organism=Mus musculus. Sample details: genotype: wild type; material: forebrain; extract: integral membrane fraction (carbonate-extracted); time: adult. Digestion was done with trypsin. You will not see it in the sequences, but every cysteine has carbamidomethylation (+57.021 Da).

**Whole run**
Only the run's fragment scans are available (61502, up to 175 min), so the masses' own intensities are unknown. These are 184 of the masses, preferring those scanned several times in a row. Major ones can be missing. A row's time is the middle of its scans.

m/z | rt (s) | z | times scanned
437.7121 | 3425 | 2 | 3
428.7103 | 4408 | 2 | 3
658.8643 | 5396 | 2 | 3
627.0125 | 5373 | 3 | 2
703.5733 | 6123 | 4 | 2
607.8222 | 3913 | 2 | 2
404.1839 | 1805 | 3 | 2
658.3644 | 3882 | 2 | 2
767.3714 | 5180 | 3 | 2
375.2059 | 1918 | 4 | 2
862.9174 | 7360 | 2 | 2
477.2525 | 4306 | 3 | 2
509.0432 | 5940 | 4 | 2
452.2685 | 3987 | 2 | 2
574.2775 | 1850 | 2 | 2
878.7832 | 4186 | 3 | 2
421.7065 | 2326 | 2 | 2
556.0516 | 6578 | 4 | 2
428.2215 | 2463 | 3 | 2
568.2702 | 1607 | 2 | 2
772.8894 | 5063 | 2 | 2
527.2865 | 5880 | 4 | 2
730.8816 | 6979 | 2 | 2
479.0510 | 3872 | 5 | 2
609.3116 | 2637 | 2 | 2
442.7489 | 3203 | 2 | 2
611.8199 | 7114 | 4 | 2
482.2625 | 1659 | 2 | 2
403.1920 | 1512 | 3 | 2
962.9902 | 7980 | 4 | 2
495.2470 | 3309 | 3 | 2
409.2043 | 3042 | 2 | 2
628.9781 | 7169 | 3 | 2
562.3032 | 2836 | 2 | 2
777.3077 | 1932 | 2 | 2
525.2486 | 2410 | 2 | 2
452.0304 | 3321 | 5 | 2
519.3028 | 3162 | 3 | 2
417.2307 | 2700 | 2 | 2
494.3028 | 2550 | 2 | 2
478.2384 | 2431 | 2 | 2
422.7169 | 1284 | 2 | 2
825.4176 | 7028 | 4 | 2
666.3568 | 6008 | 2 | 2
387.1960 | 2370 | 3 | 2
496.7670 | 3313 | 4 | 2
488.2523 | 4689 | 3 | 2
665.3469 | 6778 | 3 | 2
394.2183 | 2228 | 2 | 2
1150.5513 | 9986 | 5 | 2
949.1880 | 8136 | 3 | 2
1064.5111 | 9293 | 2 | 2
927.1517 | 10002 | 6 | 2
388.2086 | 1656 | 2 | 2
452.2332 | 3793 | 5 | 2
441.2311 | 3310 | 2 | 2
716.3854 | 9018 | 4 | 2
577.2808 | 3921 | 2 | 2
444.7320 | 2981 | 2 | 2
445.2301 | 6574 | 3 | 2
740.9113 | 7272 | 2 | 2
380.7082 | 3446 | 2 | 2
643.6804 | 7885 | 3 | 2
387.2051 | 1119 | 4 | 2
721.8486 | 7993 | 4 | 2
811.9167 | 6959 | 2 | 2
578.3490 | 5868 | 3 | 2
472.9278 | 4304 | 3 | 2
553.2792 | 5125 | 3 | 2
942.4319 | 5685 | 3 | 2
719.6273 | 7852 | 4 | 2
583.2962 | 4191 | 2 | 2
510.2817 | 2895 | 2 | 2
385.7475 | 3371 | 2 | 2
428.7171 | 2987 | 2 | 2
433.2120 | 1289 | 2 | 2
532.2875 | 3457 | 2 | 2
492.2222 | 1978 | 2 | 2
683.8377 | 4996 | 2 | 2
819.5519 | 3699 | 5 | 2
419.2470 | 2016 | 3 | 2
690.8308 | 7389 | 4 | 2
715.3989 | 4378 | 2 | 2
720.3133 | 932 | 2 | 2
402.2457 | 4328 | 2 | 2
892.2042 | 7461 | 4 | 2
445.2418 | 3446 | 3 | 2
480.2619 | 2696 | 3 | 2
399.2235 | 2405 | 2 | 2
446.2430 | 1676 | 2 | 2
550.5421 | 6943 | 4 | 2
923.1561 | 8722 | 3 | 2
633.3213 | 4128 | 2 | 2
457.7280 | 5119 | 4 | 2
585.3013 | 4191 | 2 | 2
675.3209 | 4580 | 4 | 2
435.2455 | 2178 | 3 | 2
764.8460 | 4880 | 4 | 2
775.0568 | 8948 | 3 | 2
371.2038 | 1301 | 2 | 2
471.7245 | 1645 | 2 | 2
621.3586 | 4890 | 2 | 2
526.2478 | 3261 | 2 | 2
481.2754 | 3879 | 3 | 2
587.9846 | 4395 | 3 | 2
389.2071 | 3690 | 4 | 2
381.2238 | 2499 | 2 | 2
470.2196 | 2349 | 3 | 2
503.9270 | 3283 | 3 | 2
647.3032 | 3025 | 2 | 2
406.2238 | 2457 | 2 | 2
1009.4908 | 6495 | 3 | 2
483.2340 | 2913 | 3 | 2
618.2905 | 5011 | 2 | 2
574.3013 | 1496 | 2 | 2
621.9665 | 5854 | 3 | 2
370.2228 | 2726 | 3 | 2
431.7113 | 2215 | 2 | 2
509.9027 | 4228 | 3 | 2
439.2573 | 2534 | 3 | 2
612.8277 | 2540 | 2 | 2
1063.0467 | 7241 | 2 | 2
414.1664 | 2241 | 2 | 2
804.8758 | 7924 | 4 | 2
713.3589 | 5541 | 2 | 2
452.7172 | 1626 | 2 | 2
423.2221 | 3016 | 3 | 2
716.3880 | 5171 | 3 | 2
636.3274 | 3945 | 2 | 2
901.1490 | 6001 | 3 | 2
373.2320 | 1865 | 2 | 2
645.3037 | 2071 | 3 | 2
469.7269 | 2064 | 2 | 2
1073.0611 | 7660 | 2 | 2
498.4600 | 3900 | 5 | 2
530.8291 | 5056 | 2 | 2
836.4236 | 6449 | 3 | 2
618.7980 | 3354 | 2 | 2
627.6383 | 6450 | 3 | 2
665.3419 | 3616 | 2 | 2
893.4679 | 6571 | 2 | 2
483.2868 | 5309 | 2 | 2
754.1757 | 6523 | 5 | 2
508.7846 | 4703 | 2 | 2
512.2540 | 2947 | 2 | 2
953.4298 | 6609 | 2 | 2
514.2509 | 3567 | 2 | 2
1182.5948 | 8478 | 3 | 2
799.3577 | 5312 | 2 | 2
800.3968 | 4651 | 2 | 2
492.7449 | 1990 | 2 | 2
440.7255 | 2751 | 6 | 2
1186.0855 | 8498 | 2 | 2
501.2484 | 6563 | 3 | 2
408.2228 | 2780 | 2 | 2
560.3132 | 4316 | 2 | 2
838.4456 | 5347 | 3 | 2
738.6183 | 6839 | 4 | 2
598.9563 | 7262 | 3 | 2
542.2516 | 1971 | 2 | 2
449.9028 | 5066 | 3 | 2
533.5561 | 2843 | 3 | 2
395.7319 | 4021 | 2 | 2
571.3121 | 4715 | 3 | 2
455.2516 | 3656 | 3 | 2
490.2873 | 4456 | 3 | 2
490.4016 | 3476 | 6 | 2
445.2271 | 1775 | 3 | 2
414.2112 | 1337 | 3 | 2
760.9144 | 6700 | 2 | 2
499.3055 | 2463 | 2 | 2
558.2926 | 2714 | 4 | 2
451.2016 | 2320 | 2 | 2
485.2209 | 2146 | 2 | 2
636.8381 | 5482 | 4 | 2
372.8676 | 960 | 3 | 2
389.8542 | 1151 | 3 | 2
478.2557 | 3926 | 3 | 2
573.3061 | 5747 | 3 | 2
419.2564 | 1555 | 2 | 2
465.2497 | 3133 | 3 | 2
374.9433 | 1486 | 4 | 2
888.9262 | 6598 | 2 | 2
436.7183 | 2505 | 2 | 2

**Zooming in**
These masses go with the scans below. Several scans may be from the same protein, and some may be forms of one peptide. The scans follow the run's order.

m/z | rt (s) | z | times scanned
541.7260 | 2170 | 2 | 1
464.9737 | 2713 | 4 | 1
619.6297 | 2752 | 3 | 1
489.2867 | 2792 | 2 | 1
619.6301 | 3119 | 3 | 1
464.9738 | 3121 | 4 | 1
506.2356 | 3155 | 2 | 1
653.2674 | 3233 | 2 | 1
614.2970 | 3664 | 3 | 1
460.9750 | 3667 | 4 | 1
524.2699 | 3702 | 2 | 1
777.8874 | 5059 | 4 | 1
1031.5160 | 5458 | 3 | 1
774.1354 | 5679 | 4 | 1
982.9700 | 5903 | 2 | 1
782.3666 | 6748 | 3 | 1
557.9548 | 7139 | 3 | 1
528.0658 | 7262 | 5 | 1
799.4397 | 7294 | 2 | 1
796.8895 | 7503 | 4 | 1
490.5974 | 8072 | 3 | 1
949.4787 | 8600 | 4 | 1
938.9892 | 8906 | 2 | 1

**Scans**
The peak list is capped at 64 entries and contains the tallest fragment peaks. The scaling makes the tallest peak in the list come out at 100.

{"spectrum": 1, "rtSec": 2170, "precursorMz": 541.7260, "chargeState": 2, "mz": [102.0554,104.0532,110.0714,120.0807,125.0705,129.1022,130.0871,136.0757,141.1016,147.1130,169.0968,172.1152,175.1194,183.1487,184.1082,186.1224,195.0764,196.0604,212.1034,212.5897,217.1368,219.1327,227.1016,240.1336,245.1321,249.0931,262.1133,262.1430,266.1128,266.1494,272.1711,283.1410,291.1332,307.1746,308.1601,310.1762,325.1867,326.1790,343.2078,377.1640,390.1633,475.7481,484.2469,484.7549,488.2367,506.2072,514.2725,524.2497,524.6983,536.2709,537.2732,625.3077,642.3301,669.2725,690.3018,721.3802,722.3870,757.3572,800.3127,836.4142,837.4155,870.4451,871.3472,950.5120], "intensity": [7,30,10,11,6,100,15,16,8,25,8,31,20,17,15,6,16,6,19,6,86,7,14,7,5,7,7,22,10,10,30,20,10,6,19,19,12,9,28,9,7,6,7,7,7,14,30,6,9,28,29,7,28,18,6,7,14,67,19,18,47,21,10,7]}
Best hit: NPAMYEN(+0.98)DK
ID confidence: 99%
Fragment matches:
ion	m/z
y1	147.1130
y2	262.1430
y3	377.1640
y4	506.2072
y5	669.2725
y6	800.3127
y7	871.3472
b2	212.1034
b3	283.1410
y1-H2O	129.1022
y1-NH3	130.0871
b2-NH3	195.0764
b3-NH3	266.1128
a2	184.1082
Imm-E	102.0554
Imm-M	104.0532
Imm-Y	136.0757

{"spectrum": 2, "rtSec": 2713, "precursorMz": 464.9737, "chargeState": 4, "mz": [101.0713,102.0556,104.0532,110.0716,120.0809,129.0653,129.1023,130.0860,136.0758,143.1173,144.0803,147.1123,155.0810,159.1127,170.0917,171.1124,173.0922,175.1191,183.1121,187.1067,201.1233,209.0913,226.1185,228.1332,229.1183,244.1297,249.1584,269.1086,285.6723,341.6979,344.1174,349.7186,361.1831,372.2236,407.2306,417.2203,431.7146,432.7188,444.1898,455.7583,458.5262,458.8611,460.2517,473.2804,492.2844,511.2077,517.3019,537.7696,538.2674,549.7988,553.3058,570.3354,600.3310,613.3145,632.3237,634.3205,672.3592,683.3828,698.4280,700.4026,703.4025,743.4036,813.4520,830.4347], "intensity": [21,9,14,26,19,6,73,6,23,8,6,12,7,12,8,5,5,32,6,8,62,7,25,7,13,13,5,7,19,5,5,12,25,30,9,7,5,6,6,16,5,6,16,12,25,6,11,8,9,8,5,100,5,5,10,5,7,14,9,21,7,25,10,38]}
Best hit: NMHQM(+15.99)TDGLDKPGQIR
ID confidence: 95%
Fragment matches:
ion	m/z
y1	175.1191
y4	473.2804
y5	570.3354
y5++	285.6723
y6	698.4280
y6++	349.7186
y7	813.4520
y7++	407.2306
y9++	492.2844
y10++	549.7988
y11++	600.3310
b4	511.2077
y5-NH3	553.3058
Imm-Q	101.0713
Imm-M	104.0532
Imm-H	110.0716

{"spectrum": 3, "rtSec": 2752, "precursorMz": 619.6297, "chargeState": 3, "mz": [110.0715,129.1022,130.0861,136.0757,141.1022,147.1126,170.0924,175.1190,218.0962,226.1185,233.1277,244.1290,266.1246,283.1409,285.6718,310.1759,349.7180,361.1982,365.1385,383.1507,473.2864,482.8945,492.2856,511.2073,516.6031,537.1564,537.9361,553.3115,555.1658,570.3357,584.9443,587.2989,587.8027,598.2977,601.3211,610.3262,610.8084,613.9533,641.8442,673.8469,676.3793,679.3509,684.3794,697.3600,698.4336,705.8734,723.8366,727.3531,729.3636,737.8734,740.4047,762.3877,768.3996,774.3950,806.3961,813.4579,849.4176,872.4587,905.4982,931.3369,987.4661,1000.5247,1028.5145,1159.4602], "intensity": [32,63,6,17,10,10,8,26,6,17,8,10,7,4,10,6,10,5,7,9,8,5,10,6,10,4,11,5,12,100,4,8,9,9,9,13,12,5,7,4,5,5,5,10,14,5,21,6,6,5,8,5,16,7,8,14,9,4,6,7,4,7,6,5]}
Same neutral mass as scan 2, in a different charge state. The peaks in common include scan 2's y1, y4, y5, y5++, y6, y6++, y7 and y9++.
Best hit: NMHQM(+15.99)TDGLDKPGQIR
ID confidence: 99%
Fragment matches:
ion	m/z
y1	175.1190
y4	473.2864
y5	570.3357
y5++	285.6718
y6	698.4336
y6++	349.7180
y7	813.4579
y9++	492.2856
y12++	673.8469
y13++	737.8734
y14++	806.3961
y14+++	537.9361
b3	383.1507
b4	511.2073
b8	931.3369
b10	1159.4602
y5-NH3	553.3115
y12-CH4SO++	641.8442
y13-CH4SO++	705.8734
y13-NH3++	729.3636
y14-CH4SO++	774.3950
b3-H2O	365.1385
a2	218.0962
precursor-CH4SO+++	598.2977
precursor-NH3+++	613.9533
internal-DK	244.1290
internal-HQ	266.1246
internal-PGQ	283.1409
Imm-H	110.0715

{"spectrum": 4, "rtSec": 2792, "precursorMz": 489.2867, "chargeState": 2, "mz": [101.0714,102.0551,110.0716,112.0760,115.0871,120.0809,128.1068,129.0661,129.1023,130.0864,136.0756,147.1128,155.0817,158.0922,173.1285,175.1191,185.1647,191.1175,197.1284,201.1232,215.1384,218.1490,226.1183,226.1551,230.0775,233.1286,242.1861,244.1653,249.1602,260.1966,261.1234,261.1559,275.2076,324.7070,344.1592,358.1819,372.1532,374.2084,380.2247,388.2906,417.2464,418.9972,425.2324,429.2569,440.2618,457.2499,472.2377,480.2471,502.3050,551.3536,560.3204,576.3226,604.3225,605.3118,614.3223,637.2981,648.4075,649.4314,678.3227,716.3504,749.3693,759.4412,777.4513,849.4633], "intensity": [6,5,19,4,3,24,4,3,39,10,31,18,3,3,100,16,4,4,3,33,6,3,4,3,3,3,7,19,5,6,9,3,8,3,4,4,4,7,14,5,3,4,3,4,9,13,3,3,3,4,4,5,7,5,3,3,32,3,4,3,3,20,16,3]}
Best hit: SIEPYLKK
ID confidence: 95%
Fragment matches:
ion	m/z
y1	147.1128
y2	275.2076
y3	388.2906
y4	551.3536
y5	648.4075
y5++	324.7070
y6	777.4513
b2	201.1232
y1-H2O	129.1023
y1-NH3	130.0864
y6-H2O	759.4412
y6-H2O++	380.2247
a2	173.1285
internal-PY-CO	233.1286
internal-LK	242.1861
internal-PY	261.1234
internal-PYL	374.2084
internal-PYLK	502.3050
Imm-E	102.0551
Imm-Y	136.0756

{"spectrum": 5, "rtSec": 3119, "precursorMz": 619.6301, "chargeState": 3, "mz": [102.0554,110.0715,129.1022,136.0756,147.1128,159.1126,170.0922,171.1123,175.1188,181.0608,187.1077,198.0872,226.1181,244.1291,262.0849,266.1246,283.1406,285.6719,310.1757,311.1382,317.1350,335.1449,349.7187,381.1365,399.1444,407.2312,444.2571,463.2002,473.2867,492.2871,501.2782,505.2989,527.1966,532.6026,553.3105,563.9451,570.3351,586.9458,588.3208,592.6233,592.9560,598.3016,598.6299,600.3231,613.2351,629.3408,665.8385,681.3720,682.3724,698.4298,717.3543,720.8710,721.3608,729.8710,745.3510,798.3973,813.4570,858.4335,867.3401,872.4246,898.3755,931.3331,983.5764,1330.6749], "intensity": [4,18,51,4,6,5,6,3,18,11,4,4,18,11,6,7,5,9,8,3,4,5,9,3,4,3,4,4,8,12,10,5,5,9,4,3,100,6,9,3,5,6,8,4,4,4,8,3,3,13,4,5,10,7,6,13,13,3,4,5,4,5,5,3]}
Same precursor as scan 3, but 6 min later. A modification may sit on another residue here, which would move the fragments between the two sites. Recurring here: scan 3's y1, y4, y5, y5++, y6, y6++, y7 and y9++.
Best hit: NM(+15.99)HQMTDGLDKPGQIR
ID confidence: 99%
Fragment matches:
ion	m/z
y1	175.1188
y4	473.2867
y5	570.3351
y5++	285.6719
y6	698.4298
y6++	349.7187
y7	813.4570
y7++	407.2312
y9++	492.2871
y11++	600.3231
y12	1330.6749
y12++	665.8385
y13++	729.8710
y14++	798.3973
y14+++	532.6026
b2	262.0849
b3	399.1444
b4	527.1966
b8	931.3331
y5-NH3	553.3105
y13-H2O++	720.8710
y13-NH3++	721.3608
b2-CH4SO	198.0872
b3-CH4SO	335.1449
b3-H2O	381.1365
b8-CH4SO	867.3401
internal-GL	171.1123
internal-DK	244.1291
internal-HQ	266.1246
internal-PGQ	283.1406
Imm-H	110.0715

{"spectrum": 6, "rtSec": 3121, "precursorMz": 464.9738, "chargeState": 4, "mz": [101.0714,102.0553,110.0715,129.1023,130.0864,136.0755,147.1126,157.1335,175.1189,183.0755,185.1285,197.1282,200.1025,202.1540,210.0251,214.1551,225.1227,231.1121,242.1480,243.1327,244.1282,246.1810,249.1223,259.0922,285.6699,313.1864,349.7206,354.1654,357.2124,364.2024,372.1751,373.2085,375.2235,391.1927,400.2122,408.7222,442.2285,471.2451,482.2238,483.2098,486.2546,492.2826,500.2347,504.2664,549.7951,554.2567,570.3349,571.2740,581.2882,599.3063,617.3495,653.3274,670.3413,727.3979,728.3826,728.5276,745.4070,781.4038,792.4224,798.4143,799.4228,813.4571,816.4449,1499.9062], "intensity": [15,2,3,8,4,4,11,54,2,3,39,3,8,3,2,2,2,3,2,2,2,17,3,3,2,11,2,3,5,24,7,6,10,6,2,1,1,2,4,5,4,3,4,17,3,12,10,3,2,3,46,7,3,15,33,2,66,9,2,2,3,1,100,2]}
The same precursor as scan 2, but 7 min later. Recurring here: scan 2's y1, y5, y5++, y6++, y7, y9++ and y10++.
Best hit: NMHQM(+15.99)TDGLDKPGQIR
ID confidence: 65%
Other candidates: NM(+15.99)HQMTDGLDKPGQIR 25%
Fragment matches, taking the likeliest candidate:
ion	m/z
y1	175.1189
y5	570.3349
y5++	285.6699
y6++	349.7206
y7	813.4571
y9++	492.2826
y10++	549.7951
b3-H2O++	183.0755
Imm-Q	101.0714
Imm-H	110.0715
Probable second peptide in the scan: IAQLEEVK/2 at m/z 465.27, with y1 147.1126, b2 185.1285, y2 246.1810, b3 313.1864, y3 375.2235, y4 504.2664, y5 617.3495, y6 745.4070, y7 816.4449

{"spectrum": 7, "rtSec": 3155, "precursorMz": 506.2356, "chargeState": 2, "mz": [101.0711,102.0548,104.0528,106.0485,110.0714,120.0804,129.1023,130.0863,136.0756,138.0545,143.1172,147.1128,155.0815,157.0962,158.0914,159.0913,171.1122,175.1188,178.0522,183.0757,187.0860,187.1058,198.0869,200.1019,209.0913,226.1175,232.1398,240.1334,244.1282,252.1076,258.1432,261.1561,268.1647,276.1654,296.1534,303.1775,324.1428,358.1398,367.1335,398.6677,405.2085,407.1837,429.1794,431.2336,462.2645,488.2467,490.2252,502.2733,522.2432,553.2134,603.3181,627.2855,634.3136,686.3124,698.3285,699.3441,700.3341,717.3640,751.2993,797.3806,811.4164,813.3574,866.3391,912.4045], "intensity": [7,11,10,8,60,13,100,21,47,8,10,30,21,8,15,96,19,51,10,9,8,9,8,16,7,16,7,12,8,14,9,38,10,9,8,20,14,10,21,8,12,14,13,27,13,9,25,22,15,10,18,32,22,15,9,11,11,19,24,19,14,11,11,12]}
Best hit: (+27.99)-GIWHNDNK
ID confidence: 85%
Fragment matches:
ion	m/z
y1	147.1128
y2	261.1561
y4	490.2252
y5	627.2855
y6	813.3574
y6++	407.1837
b4	522.2432
y1-H2O	129.1023
y1-NH3	130.0863
y2-NH3	244.1282
y6-NH3++	398.6677
a2	171.1122
internal-HND	367.1335
internal-WHND	553.2134
Imm-H	110.0714
Imm-W	159.0913

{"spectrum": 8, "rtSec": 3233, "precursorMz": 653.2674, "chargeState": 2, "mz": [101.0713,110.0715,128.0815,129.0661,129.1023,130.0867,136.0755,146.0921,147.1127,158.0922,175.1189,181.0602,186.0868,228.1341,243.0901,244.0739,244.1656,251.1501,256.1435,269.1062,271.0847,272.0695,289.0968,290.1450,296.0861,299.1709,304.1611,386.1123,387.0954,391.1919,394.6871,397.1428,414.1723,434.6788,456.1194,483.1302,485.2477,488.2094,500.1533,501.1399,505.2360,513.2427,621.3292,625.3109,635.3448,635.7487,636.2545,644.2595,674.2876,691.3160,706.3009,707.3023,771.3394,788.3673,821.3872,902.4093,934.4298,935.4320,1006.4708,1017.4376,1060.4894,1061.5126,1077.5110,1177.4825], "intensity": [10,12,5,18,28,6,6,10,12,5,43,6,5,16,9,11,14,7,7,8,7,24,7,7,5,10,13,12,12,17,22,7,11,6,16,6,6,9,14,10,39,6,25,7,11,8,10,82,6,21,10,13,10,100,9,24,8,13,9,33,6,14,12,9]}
Best hit: QCDNPWNTDR
ID confidence: 99%
Fragment matches:
ion	m/z
y1	175.1189
y2	290.1450
y3	391.1919
y4	505.2360
y5	691.3160
y6	788.3673
y6++	394.6871
y7	902.4093
y8	1017.4376
b2	289.0968
y1-NH3	158.0922
y4-NH3	488.2094
y5-NH3	674.2876
y6-NH3	771.3394
b2-H2O	271.0847
b2-NH3	272.0695
b3-H2O	386.1123
b3-NH3	387.0954
b4-H2O	500.1533
b4-NH3	501.1399
a1	101.0713
precursor-H2O++	644.2595

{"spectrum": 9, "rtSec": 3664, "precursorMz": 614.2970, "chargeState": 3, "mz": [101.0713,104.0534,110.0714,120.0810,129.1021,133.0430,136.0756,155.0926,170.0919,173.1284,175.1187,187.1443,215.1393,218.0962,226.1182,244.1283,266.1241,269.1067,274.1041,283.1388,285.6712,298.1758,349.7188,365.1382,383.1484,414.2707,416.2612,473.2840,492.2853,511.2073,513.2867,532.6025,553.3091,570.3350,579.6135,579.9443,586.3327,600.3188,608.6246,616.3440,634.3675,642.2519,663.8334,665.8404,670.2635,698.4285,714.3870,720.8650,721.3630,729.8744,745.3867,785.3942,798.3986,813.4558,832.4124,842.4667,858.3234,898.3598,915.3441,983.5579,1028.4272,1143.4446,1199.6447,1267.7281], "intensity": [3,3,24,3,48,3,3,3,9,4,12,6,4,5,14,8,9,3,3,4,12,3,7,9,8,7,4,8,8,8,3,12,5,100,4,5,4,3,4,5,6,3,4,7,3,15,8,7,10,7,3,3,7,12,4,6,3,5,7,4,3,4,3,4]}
Against scan 2, this peptide measures about 16.00 Da lighter. The peaks in common include scan 2's y4, y5, y5++, y6, y6++, y7, y9++ and y11++.
Best hit: NMHQMTDGLDKPGQIR
ID confidence: 99%
Fragment matches:
ion	m/z
y1	175.1187
y3	416.2612
y4	473.2840
y5	570.3350
y5++	285.6712
y6	698.4285
y6++	349.7188
y7	813.4558
y9	983.5579
y9++	492.2853
y11	1199.6447
y11++	600.3188
y12++	665.8404
y13++	729.8744
y14++	798.3986
y14+++	532.6025
b3	383.1484
b4	511.2073
b5	642.2519
b7	858.3234
b8	915.3441
b9	1028.4272
b10	1143.4446
y5-NH3	553.3091
y13-H2O++	720.8650
y13-NH3++	721.3630
b3-H2O	365.1382
a2	218.0962
precursor-NH3+++	608.6246
internal-DK	244.1283
internal-HQ	266.1241
internal-MH	269.1067
internal-TDG	274.1041
internal-PGQ	283.1388
Imm-Q	101.0713
Imm-M	104.0534
Imm-H	110.0714

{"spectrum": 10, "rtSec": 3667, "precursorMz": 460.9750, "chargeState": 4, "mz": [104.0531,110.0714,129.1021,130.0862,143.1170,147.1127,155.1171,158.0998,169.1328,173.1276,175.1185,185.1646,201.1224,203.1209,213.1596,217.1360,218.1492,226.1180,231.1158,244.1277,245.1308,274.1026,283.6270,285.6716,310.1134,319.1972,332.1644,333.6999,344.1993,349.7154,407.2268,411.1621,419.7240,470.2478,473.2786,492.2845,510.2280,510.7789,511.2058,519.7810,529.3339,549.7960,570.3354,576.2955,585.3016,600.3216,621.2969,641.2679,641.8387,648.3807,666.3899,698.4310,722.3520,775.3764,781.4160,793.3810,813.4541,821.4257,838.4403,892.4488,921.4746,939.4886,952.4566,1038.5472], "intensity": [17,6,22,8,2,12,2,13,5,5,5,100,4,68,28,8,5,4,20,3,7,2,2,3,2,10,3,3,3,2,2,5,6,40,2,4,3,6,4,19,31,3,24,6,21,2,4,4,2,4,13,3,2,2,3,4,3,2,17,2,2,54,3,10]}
The same neutral mass as scan 9, in a different charge state and at about the same time. The peaks in common include that scan's y4, y5, y5++, y6, y6++, y7, y9++ and y11++.
Best hit: NMHQMTDGLDKPGQIR
ID confidence: 90%
Fragment matches:
ion	m/z
y1	175.1185
y4	473.2786
y5	570.3354
y5++	285.6716
y6	698.4310
y6++	349.7154
y7	813.4541
y7++	407.2268
y9++	492.2845
y10++	549.7960
y11++	600.3216
b4	511.2058
Imm-M	104.0531
Imm-H	110.0714
Probable second peptide in the scan: VIMVTGDHPITAK/3 at m/z 461.25, with y1 147.1127, b2 213.1596, y2 218.1492, y3 319.1972, b3 344.1993, y5 529.3339, y6 666.3899, y7 781.4160, y8 838.4403, y9 939.4886, y10 1038.5472

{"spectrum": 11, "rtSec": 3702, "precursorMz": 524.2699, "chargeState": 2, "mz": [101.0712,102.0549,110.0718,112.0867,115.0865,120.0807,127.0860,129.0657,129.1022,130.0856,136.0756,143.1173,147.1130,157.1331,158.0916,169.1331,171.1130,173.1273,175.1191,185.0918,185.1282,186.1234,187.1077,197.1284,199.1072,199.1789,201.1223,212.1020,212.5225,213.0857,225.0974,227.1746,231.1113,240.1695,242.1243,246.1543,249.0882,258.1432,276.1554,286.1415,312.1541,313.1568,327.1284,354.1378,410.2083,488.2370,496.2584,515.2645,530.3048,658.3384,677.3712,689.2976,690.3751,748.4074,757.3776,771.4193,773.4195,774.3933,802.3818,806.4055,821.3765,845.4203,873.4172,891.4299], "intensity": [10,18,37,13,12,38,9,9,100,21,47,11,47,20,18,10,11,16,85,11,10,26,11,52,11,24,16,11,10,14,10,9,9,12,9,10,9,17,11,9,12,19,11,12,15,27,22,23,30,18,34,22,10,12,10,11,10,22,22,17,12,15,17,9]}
Best hit: (+27.99)-GREFGNLAR
ID confidence: 60%
Fragment matches:
ion	m/z
y1	175.1191
y2	246.1543
y5	530.3048
y6	677.3712
y7	806.4055
b2	242.1243
b6	689.2976
b7	802.3818
b8	873.4172
y1-NH3	158.0916
b2-NH3	225.0974
b3-NH3	354.1378
a8	845.4203
precursor-H2O++	515.2645
Imm-E	102.0549
Imm-R-NH3	112.0867
Imm-F	120.0807

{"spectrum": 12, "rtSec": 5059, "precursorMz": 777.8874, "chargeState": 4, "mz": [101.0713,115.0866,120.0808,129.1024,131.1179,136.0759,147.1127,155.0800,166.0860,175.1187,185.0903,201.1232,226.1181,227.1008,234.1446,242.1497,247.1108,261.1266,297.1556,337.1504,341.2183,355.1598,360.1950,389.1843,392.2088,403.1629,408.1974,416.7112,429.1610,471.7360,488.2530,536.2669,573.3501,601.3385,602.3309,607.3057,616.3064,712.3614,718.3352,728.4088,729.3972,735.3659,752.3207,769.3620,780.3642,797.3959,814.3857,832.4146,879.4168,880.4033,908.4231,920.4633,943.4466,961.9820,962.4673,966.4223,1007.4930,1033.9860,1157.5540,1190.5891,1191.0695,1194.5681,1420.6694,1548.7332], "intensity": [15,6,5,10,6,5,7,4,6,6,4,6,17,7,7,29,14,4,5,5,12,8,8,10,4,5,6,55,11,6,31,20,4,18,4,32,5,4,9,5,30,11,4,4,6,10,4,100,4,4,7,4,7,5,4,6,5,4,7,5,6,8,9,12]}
Best hit: LQVM(+15.99)IQPSEDIVRPENGPEQPQAGSSASK
ID confidence: 99%
Fragment matches:
ion	m/z
y1	147.1127
y2	234.1446
y6	536.2669
y7	607.3057
y8	735.3659
y9	832.4146
y9++	416.7112
b2	242.1497
b3	341.2183
b4	488.2530
b5	601.3385
b6	729.3972
b10	1157.5540
b17++	961.9820
y1-H2O	129.1024
y8-NH3	718.3352
y9-NH3++	408.1974
y10-NH3	943.4466
y10-H2O++	471.7360
internal-GP	155.0800
internal-PS	185.0903
internal-QP	226.1181
internal-PE	227.1008
internal-VM(+15.99)	247.1108
internal-M(+15.99)I	261.1266
internal-PQA	297.1556
internal-PEQ-H2O	337.1504
internal-PEQ	355.1598
internal-VM(+15.99)I	360.1950
internal-M(+15.99)IQ	389.1843
internal-PSED	429.1610
Imm-Q	101.0713

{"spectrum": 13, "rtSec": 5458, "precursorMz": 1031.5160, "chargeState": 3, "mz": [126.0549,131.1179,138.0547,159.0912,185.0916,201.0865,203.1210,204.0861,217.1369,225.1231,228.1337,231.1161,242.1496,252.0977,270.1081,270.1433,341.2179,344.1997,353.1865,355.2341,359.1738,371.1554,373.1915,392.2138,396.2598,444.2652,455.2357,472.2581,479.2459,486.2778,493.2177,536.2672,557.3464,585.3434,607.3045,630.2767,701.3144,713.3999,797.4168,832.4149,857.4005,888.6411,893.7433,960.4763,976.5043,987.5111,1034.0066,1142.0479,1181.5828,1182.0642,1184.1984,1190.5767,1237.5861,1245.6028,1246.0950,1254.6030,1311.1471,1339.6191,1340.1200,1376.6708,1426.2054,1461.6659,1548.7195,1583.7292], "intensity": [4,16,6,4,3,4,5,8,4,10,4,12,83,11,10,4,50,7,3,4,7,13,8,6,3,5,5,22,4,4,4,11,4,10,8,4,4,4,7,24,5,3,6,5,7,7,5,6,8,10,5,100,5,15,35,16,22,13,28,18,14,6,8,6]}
Relative to scan 12, the neutral mass is about 15.99 Da lighter. Shared peaks include that scan's b2, b3, y6, y7 and y9. Moved by the same mass: scan 12's b4 to 472.2581, b5 to 585.3434, b6 to 713.3999.
Best hit: LQVMIQPSEDIVRPENGPEQPQAGSSASK
ID confidence: 99%
Fragment matches:
ion	m/z
y4	392.2138
y5	479.2459
y6	536.2672
y7	607.3045
y9	832.4149
y10	960.4763
y16	1583.7292
y19++	976.5043
y20++	1034.0066
y22++	1142.0479
y23++	1190.5767
y24++	1254.6030
y25++	1311.1471
y26++	1376.6708
y27++	1426.2054
b2	242.1496
b3	341.2179
b4	472.2581
b5	585.3434
b6	713.3999
y14-H2O	1339.6191
y23-NH3++	1182.0642
y24-H2O++	1245.6028
y24-NH3++	1246.0950
b2-NH3	225.1231
b4-NH3	455.2357
a4	444.2652
a5	557.3464
internal-PS	185.0916
internal-VM-CO	203.1210
internal-QV	228.1337
internal-VM	231.1161
internal-VMI	344.1997
internal-QVM	359.1738
internal-MIQ	373.1915

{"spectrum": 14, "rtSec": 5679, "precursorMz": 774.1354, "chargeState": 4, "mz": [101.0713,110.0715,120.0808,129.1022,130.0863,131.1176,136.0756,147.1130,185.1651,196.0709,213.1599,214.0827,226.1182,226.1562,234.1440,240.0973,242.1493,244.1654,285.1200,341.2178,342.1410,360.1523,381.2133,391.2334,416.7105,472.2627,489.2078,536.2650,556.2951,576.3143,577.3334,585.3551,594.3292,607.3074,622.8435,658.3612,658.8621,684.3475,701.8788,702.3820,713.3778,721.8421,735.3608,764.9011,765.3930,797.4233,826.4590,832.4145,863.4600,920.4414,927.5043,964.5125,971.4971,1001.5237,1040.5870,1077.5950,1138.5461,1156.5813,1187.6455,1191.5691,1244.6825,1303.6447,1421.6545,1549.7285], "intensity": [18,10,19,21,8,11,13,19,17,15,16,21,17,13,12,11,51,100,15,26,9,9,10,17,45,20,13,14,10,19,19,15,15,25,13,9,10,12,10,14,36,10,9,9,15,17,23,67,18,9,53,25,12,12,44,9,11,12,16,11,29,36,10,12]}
Relative to scan 13, this peptide measures about 0.99 Da heavier. Shared peaks include scan 13's b2, b3, b4, y6, y7 and y9.
Best hit: LQVMIQPSEDIVRPEN(+0.98)GPEQPQAGSSASK
ID confidence: 75%
Fragment matches:
ion	m/z
y1	147.1130
y2	234.1440
y6	536.2650
y7	607.3074
y8	735.3608
y9	832.4145
y9++	416.7105
y18++	920.4414
b2	242.1493
b3	341.2178
b4	472.2627
y1-H2O	129.1022
y1-NH3	130.0863
Imm-Q	101.0713

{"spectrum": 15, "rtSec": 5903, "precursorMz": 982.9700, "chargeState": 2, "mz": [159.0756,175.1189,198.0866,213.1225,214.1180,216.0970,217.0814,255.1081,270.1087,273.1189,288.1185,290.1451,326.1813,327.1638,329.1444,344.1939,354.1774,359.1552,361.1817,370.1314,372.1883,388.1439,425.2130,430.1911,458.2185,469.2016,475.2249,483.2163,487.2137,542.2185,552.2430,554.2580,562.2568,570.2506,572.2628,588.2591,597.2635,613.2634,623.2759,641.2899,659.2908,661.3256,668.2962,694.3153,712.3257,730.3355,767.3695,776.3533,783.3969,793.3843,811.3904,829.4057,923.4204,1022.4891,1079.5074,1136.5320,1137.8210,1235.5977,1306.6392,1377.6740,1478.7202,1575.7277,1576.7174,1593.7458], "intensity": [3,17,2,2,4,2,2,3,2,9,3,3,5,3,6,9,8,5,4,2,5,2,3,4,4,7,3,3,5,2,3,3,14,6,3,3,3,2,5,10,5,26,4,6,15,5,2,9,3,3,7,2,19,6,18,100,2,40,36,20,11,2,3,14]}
Best hit: GTGGVDTAAVGGVFDVSNADR
ID confidence: 99%
Fragment matches:
ion	m/z
y1	175.1189
y2	290.1451
y3	361.1817
y4	475.2249
y5	562.2568
y6	661.3256
y7	776.3533
y8	923.4204
y9	1022.4891
y10	1079.5074
y11	1136.5320
y12	1235.5977
y13	1306.6392
y14	1377.6740
y15	1478.7202
y16	1593.7458
b2	159.0756
b3	216.0970
b4	273.1189
b5	372.1883
b6	487.2137
b7	588.2591
b9	730.3355
b10	829.4057
y16-H2O	1575.7277
y16-NH3	1576.7174
b3-H2O	198.0866
b4-H2O	255.1081
b5-H2O	354.1774
b6-H2O	469.2016
b7-H2O	570.2506
b8-H2O	641.2899
b9-H2O	712.3257
b10-H2O	811.3904
a5	344.1939
internal-GGV	214.1180
internal-DT	217.0814
internal-DTA-H2O	270.1087
internal-DTA	288.1185
internal-GGVD	329.1444
internal-DTAA	359.1552
internal-SNAD	388.1439

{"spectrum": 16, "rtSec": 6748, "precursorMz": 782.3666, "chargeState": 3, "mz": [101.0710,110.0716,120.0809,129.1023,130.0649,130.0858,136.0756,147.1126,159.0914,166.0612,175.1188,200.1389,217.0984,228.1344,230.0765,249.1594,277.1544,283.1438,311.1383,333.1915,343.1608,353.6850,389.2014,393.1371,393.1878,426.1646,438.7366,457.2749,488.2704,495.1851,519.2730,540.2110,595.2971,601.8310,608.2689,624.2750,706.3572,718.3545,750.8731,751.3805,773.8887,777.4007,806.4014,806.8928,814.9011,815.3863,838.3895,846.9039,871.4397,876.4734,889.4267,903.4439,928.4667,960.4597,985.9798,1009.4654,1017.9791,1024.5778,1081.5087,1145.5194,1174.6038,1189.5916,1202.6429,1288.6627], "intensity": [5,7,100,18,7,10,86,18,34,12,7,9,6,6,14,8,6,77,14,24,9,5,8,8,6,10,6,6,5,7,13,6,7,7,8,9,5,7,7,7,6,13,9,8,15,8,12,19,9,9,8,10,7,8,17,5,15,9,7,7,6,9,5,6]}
Best hit: FYDNIQEM(+15.99)VGSRPCIWWK
ID confidence: 99%
Fragment matches:
ion	m/z
y1	147.1126
y2	333.1915
y3	519.2730
y6	889.4267
y9	1189.5916
y9++	595.2971
y10	1288.6627
y11++	718.3545
y13++	846.9039
y14++	903.4439
y15++	960.4597
y16++	1017.9791
b2	311.1383
b3	426.1646
b4	540.2110
y1-H2O	129.1023
y1-NH3	130.0858
y13-CH4SO++	814.9011
y13-NH3++	838.3895
y14-CH4SO++	871.4397
y15-CH4SO++	928.4667
y16-CH4SO++	985.9798
y16-NH3++	1009.4654
a2	283.1438
internal-NI-CO	200.1389
internal-NI	228.1344
internal-DN	230.0765
internal-DNI	343.1608
internal-YDN	393.1371
Imm-Q	101.0710
Imm-F	120.0809
Imm-Y	136.0756
Imm-W	159.0914

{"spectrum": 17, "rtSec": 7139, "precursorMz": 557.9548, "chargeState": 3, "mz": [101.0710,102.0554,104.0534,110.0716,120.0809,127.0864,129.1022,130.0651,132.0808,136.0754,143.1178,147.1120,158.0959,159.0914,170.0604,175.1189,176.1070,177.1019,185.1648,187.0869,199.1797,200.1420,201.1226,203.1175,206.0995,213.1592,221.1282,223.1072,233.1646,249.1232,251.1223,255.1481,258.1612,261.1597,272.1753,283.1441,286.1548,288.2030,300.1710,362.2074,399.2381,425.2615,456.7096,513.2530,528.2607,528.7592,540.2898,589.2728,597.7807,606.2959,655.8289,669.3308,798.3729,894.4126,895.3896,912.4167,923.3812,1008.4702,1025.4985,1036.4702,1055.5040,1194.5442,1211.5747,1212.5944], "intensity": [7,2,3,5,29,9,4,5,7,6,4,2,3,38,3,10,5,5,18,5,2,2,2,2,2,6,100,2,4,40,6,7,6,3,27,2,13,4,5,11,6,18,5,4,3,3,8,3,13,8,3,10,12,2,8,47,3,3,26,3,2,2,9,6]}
Best hit: TFLVWINEEDHLR
ID confidence: 99%
Fragment matches:
ion	m/z
y1	175.1189
y2	288.2030
y3	425.2615
y4	540.2898
y5	669.3308
y6	798.3729
y7	912.4167
y7++	456.7096
y8	1025.4985
y8++	513.2530
y9	1211.5747
y9++	606.2959
y10++	655.8289
b2	249.1232
b3	362.2074
y7-H2O	894.4126
y7-NH3	895.3896
y8-NH3	1008.4702
y9-NH3	1194.5442
y9-NH3++	597.7807
a2	221.1282
internal-LV-CO	185.1648
internal-LV	213.1592
internal-FL-CO	233.1646
internal-VW-CO	258.1612
internal-FL	261.1597
internal-WI-CO	272.1753
internal-VW	286.1548
internal-WI	300.1710
internal-LVW	399.2381
Imm-E	102.0554
Imm-H	110.0716
Imm-F	120.0809
Imm-W	159.0914

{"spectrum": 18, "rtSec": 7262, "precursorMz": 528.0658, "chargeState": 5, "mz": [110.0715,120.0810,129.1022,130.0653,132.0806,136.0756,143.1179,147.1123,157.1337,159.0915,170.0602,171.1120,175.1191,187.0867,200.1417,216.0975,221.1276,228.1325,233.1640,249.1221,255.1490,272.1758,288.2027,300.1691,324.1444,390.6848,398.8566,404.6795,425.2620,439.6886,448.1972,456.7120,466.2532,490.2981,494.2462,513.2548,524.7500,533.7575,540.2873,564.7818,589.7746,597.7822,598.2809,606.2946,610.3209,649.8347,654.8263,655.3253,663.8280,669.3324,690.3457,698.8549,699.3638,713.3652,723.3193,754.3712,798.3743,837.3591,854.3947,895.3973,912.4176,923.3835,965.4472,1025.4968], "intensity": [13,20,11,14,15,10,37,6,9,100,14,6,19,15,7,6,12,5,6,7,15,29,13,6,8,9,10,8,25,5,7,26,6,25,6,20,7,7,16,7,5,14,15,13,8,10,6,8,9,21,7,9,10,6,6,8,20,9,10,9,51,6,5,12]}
Against scan 17, the neutral mass is about 964.45 Da heavier. The peaks in common include scan 17's y4, y5, y6, y7, y7++, y8, y8++ and y9++.
Best hit: GIWHNDNKTFLVWINEEDHLR
ID confidence: 99%
Fragment matches:
ion	m/z
y1	175.1191
y2	288.2027
y3	425.2620
y4	540.2873
y5	669.3324
y6	798.3743
y7	912.4176
y7++	456.7120
y8	1025.4968
y8++	513.2548
y9++	606.2946
b2	171.1120
b4	494.2462
b6	723.3193
b7	837.3591
b8	965.4472
b9++	533.7575
b11++	663.8280
b12++	713.3652
y6-H2O++	390.6848
y7-NH3	895.3973
y7-NH3++	448.1972
y9-NH3++	597.7822
b9-H2O++	524.7500
b10-H2O++	598.2809
b11-H2O++	654.8263
b11-NH3++	655.3253
a2	143.1179
a4	466.2532
internal-TF-CO	221.1276
internal-IN	228.1325
internal-TF	249.1221
internal-IW-CO	272.1758
internal-IW	300.1691
internal-WH	324.1444
internal-KTFL	490.2981
Imm-H	110.0715
Imm-F	120.0810
Imm-W	159.0915

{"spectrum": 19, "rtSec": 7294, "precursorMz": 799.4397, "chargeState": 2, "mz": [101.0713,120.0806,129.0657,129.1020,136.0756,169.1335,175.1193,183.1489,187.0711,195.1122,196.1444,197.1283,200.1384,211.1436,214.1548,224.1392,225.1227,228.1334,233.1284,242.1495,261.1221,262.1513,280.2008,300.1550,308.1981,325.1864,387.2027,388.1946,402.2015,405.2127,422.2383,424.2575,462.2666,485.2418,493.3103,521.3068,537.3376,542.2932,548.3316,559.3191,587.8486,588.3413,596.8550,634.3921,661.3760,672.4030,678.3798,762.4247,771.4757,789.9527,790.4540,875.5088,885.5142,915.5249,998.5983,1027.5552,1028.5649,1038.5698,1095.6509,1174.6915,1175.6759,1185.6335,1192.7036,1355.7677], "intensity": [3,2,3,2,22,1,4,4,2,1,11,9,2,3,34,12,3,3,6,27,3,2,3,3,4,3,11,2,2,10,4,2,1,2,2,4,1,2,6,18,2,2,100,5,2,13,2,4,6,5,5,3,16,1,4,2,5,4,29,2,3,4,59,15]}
Best hit: EGILFYITPNFRK
ID confidence: 90%
Fragment matches:
ion	m/z
y5	661.3760
y6	762.4247
y7	875.5088
y8	1038.5698
y9	1185.6335
b2	187.0711
b3	300.1550
y1-H2O	129.1020
b5-H2O	542.2932
Imm-F	120.0806
Imm-Y	136.0756
Probable second peptide in the scan: QIYPPINVLPSLSR/2 at m/z 798.96, with y1 175.1193, b2 242.1495, y2 262.1513, b3 405.2127, y4 462.2666, y5 559.3191, y6 672.4030, y7 771.4757, y8 885.5142, y9 998.5983, y10 1095.6509, y11 1192.7036, y12 1355.7677

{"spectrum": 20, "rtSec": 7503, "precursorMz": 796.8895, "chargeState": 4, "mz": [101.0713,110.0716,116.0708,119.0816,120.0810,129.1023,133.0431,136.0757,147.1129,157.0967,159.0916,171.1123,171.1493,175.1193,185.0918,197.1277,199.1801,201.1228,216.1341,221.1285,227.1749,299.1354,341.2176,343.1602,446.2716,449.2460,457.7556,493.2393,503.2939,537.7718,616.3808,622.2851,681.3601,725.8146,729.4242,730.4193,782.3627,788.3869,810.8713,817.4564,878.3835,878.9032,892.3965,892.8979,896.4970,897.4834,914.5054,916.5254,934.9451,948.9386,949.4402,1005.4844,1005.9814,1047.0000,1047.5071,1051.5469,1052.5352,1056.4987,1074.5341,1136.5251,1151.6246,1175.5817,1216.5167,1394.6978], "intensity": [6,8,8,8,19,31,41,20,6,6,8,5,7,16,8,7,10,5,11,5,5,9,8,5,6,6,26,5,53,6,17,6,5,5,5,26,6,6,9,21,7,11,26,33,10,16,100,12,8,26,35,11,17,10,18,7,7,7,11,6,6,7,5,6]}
Best hit: SKNYEFM(+15.99)WNPHLGYILTCPSNLGTGLR
ID confidence: 99%
Fragment matches:
ion	m/z
y1	175.1193
y4	446.2716
y5	503.2939
y6	616.3808
y7	730.4193
y8	817.4564
y9	914.5054
y9++	457.7556
y10	1074.5341
y10++	537.7718
y11	1175.5817
b2	216.1341
b4	493.2393
b5	622.2851
b9	1216.5167
b11++	725.8146
b12++	782.3627
b13++	810.8713
b14++	892.3965
b15++	948.9386
b16++	1005.4844
y9-H2O	896.4970
y9-NH3	897.4834
y9-NH3++	449.2460
b17-H2O++	1047.0000
b17-NH3++	1047.5071
internal-PS-CO	157.0967
internal-LG	171.1123
internal-PS	185.0918
internal-IL-CO	199.1801
internal-IL	227.1749
internal-PSN	299.1354
Imm-H	110.0716
Imm-F	120.0810
Imm-C(cam)	133.0431
Imm-Y	136.0757
Imm-W	159.0916
b14++ 13C	892.8979
b15++ 13C	949.4402
b16++ 13C	1005.9814

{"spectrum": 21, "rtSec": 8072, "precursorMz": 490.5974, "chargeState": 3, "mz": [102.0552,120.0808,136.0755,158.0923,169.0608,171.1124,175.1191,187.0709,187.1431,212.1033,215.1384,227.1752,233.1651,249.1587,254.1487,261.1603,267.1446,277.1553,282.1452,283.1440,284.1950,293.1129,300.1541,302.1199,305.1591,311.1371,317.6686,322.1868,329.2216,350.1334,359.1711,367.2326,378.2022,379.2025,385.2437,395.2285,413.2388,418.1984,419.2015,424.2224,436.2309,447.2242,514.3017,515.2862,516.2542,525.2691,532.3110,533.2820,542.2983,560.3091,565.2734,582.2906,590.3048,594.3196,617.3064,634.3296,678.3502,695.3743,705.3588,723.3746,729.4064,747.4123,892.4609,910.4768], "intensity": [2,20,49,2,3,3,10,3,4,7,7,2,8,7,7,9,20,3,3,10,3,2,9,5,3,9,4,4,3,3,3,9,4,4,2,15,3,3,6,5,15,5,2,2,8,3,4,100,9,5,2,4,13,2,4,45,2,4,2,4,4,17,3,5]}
Relative to scan 19, this peptide measures about 128.09 Da lighter. Recurring here: scan 19's b2 and b3. Shifted by that mass: that scan's y5 to 533.2820 (y4 here), y6 to 634.3296 (y5 here), y7 to 747.4123 (y6 here), y8 to 910.4768 (y7 here).
Best hit: EGILFYITPNFR
ID confidence: 99%
Fragment matches:
ion	m/z
y1	175.1191
y2	322.1868
y3	436.2309
y4	533.2820
y4++	267.1446
y5	634.3296
y5++	317.6686
y6	747.4123
y7	910.4768
b2	187.0709
b3	300.1541
b4	413.2388
b5	560.3091
b6	723.3746
y1-NH3	158.0923
y2-NH3	305.1591
y3-NH3	419.2015
y4-NH3	516.2542
y5-NH3	617.3064
y6-H2O	729.4064
y7-H2O	892.4609
y7-NH3++	447.2242
b2-H2O	169.0608
b3-H2O	282.1452
b4-H2O	395.2285
b5-H2O	542.2983
b6-H2O	705.3588
a1	102.0552
a4	385.2437
a5	532.3110
a6	695.3743
internal-GI	171.1124
internal-IT-CO	187.1431
internal-PN	212.1033
internal-IT	215.1384
internal-IL	227.1752
internal-LF-CO	233.1651
internal-YI-CO	249.1587
internal-LF	261.1603
internal-YI	277.1553
internal-FY-CO	283.1440
internal-GIL	284.1950
internal-FY	311.1371
internal-PNF	359.1711
internal-YIT	378.2022
internal-LFY	424.2224
internal-FYIT	525.2691
Imm-F	120.0808
Imm-Y	136.0755

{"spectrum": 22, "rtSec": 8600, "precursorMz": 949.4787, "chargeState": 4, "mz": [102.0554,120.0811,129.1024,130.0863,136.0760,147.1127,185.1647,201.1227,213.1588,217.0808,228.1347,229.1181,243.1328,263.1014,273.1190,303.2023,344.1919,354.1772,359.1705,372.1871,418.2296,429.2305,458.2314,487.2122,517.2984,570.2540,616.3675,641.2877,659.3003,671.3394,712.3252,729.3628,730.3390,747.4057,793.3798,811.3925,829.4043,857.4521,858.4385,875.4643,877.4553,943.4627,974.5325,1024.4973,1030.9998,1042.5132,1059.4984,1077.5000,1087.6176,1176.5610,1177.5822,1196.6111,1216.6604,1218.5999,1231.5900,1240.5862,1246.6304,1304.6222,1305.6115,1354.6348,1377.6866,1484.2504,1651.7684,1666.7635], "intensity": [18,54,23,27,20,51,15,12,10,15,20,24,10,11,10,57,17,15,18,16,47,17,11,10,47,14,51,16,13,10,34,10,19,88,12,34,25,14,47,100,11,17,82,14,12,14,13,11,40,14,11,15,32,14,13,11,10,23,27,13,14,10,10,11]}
Relative to scan 15, the neutral mass is about 1829.96 Da heavier. Shared peaks include that scan's b4, b5, b6, b9 and b10.
Best hit: GTGGVDTAAVGGVFDVSNADRLGFSEVELVQMVVDGVK
ID confidence: 99%
Fragment matches:
ion	m/z
y1	147.1127
y3	303.2023
y4	418.2296
y5	517.2984
y6	616.3675
y7	747.4057
y8	875.4643
y9	974.5325
y10	1087.6176
y11	1216.6604
y22++	1196.6111
y37+++	1246.6304
b4	273.1190
b5	372.1871
b6	487.2122
b8	659.3003
b9	730.3390
b10	829.4043
b13	1042.5132
b15	1304.6222
b26++	1240.5862
b28++	1354.6348
y1-H2O	129.1024
y1-NH3	130.0863
y8-H2O	857.4521
y8-NH3	858.4385
y8-H2O++	429.2305
b5-H2O	354.1772
b7-H2O	570.2540
b8-H2O	641.2877
b9-H2O	712.3252
b10-H2O	811.3925
b13-H2O	1024.4973
b26-H2O++	1231.5900
a5	344.1919
internal-LV-CO	185.1647
internal-EV-CO	201.1227
internal-LV	213.1588
internal-DT	217.0808
internal-VQ	228.1347
internal-EV	229.1181
internal-EL	243.1328
internal-FD	263.1014
Imm-E	102.0554
Imm-F	120.0811

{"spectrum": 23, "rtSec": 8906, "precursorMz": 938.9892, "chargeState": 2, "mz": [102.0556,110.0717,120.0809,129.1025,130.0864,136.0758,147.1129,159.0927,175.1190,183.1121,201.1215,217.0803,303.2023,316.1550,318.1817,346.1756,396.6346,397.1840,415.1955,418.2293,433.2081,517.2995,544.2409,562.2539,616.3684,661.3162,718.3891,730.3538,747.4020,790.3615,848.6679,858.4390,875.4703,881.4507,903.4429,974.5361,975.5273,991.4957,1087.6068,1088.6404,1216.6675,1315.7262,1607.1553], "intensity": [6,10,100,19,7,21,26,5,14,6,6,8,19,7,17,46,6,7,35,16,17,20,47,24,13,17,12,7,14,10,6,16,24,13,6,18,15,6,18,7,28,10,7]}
Relative to scan 22, the neutral mass is about 1917.92 Da lighter. Shared peaks include that scan's y4, y5, y6, y7, y8, y9, y10 and y11.
Best hit: (+27.99)-LGFSEVELVQMVVDGVK
ID confidence: 85%
Fragment matches:
ion	m/z
y1	147.1129
y3	303.2023
y4	418.2293
y5	517.2995
y6	616.3684
y7	747.4020
y8	875.4703
y9	974.5361
y10	1087.6068
y11	1216.6675
y12	1315.7262
b3	346.1756
b4	433.2081
b5	562.2539
b6	661.3162
b7	790.3615
b8	903.4429
y1-H2O	129.1025
y1-NH3	130.0864
y8-NH3	858.4390
b4-H2O	415.1955
b5-H2O	544.2409
a3	318.1817
internal-SE	217.0803
Imm-E	102.0556
Imm-F	120.0809

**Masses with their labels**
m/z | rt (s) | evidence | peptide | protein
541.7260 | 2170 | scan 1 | NPAMYEN(+0.98)DK | Uqcrq
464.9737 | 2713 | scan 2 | NMHQM(+15.99)TDGLDKPGQIR | Slc6a1
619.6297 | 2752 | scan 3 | NMHQM(+15.99)TDGLDKPGQIR | Slc6a1
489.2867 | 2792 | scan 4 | SIEPYLKK | Sdhb
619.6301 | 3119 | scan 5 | NM(+15.99)HQMTDGLDKPGQIR | Slc6a1
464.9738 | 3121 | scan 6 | NMHQM(+15.99)TDGLDKPGQIR (site uncertain) | Slc6a1
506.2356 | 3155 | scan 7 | (+27.99)-GIWHNDNK | Ckb (or a close relative)
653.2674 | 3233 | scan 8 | QCDNPWNTDR | Slc6a1
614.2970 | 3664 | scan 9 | NMHQMTDGLDKPGQIR | Slc6a1
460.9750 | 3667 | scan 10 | NMHQMTDGLDKPGQIR | Slc6a1
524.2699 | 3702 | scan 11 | (+27.99)-GREFGNLAR (uncertain) | Uqcrq, if the peptide is right
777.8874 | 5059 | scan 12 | LQVM(+15.99)IQPSEDIVRPENGPEQPQAGSSASK | Slc6a1
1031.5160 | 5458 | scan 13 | LQVMIQPSEDIVRPENGPEQPQAGSSASK | Slc6a1
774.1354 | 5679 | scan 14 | LQVMIQPSEDIVRPEN(+0.98)GPEQPQAGSSASK (uncertain) | Slc6a1, if the peptide is right
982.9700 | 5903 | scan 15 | GTGGVDTAAVGGVFDVSNADR | Ckb
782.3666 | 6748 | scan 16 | FYDNIQEM(+15.99)VGSRPCIWWK | Slc6a1
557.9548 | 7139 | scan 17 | TFLVWINEEDHLR | Ckb
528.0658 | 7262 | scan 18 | GIWHNDNKTFLVWINEEDHLR | Ckb
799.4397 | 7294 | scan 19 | EGILFYITPNFRK | Slc6a1
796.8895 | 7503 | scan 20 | SKNYEFM(+15.99)WNPHLGYILTCPSNLGTGLR | Ckb
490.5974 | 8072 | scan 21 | EGILFYITPNFR | Slc6a1
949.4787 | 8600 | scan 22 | GTGGVDTAAVGGVFDVSNADRLGFSEVELVQMVVDGVK | Ckb
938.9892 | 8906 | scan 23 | (+27.99)-LGFSEVELVQMVVDGVK | Ckb

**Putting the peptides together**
- Scans 2, 3, 5, 6, 8, 9, 10, 12, 13, 16, 19 and 21: 6 peptides of Sodium- and chloride-dependent GABA transporter 1 (Slc6a1, P31648). These scans cover residues 163-172, 196-211, 266-278, 480-497 and 567-595 of its 599 residues. Scan 14 may belong here too.
- Scans 7, 15, 17, 18, 20, 22 and 23: 7 peptides of Creatine kinase B-type (Ckb, Q04447). These scans cover residues 216-236, 266-292 and 321-358 of its 381 residues. 1 of the peptides could also come from a close relative.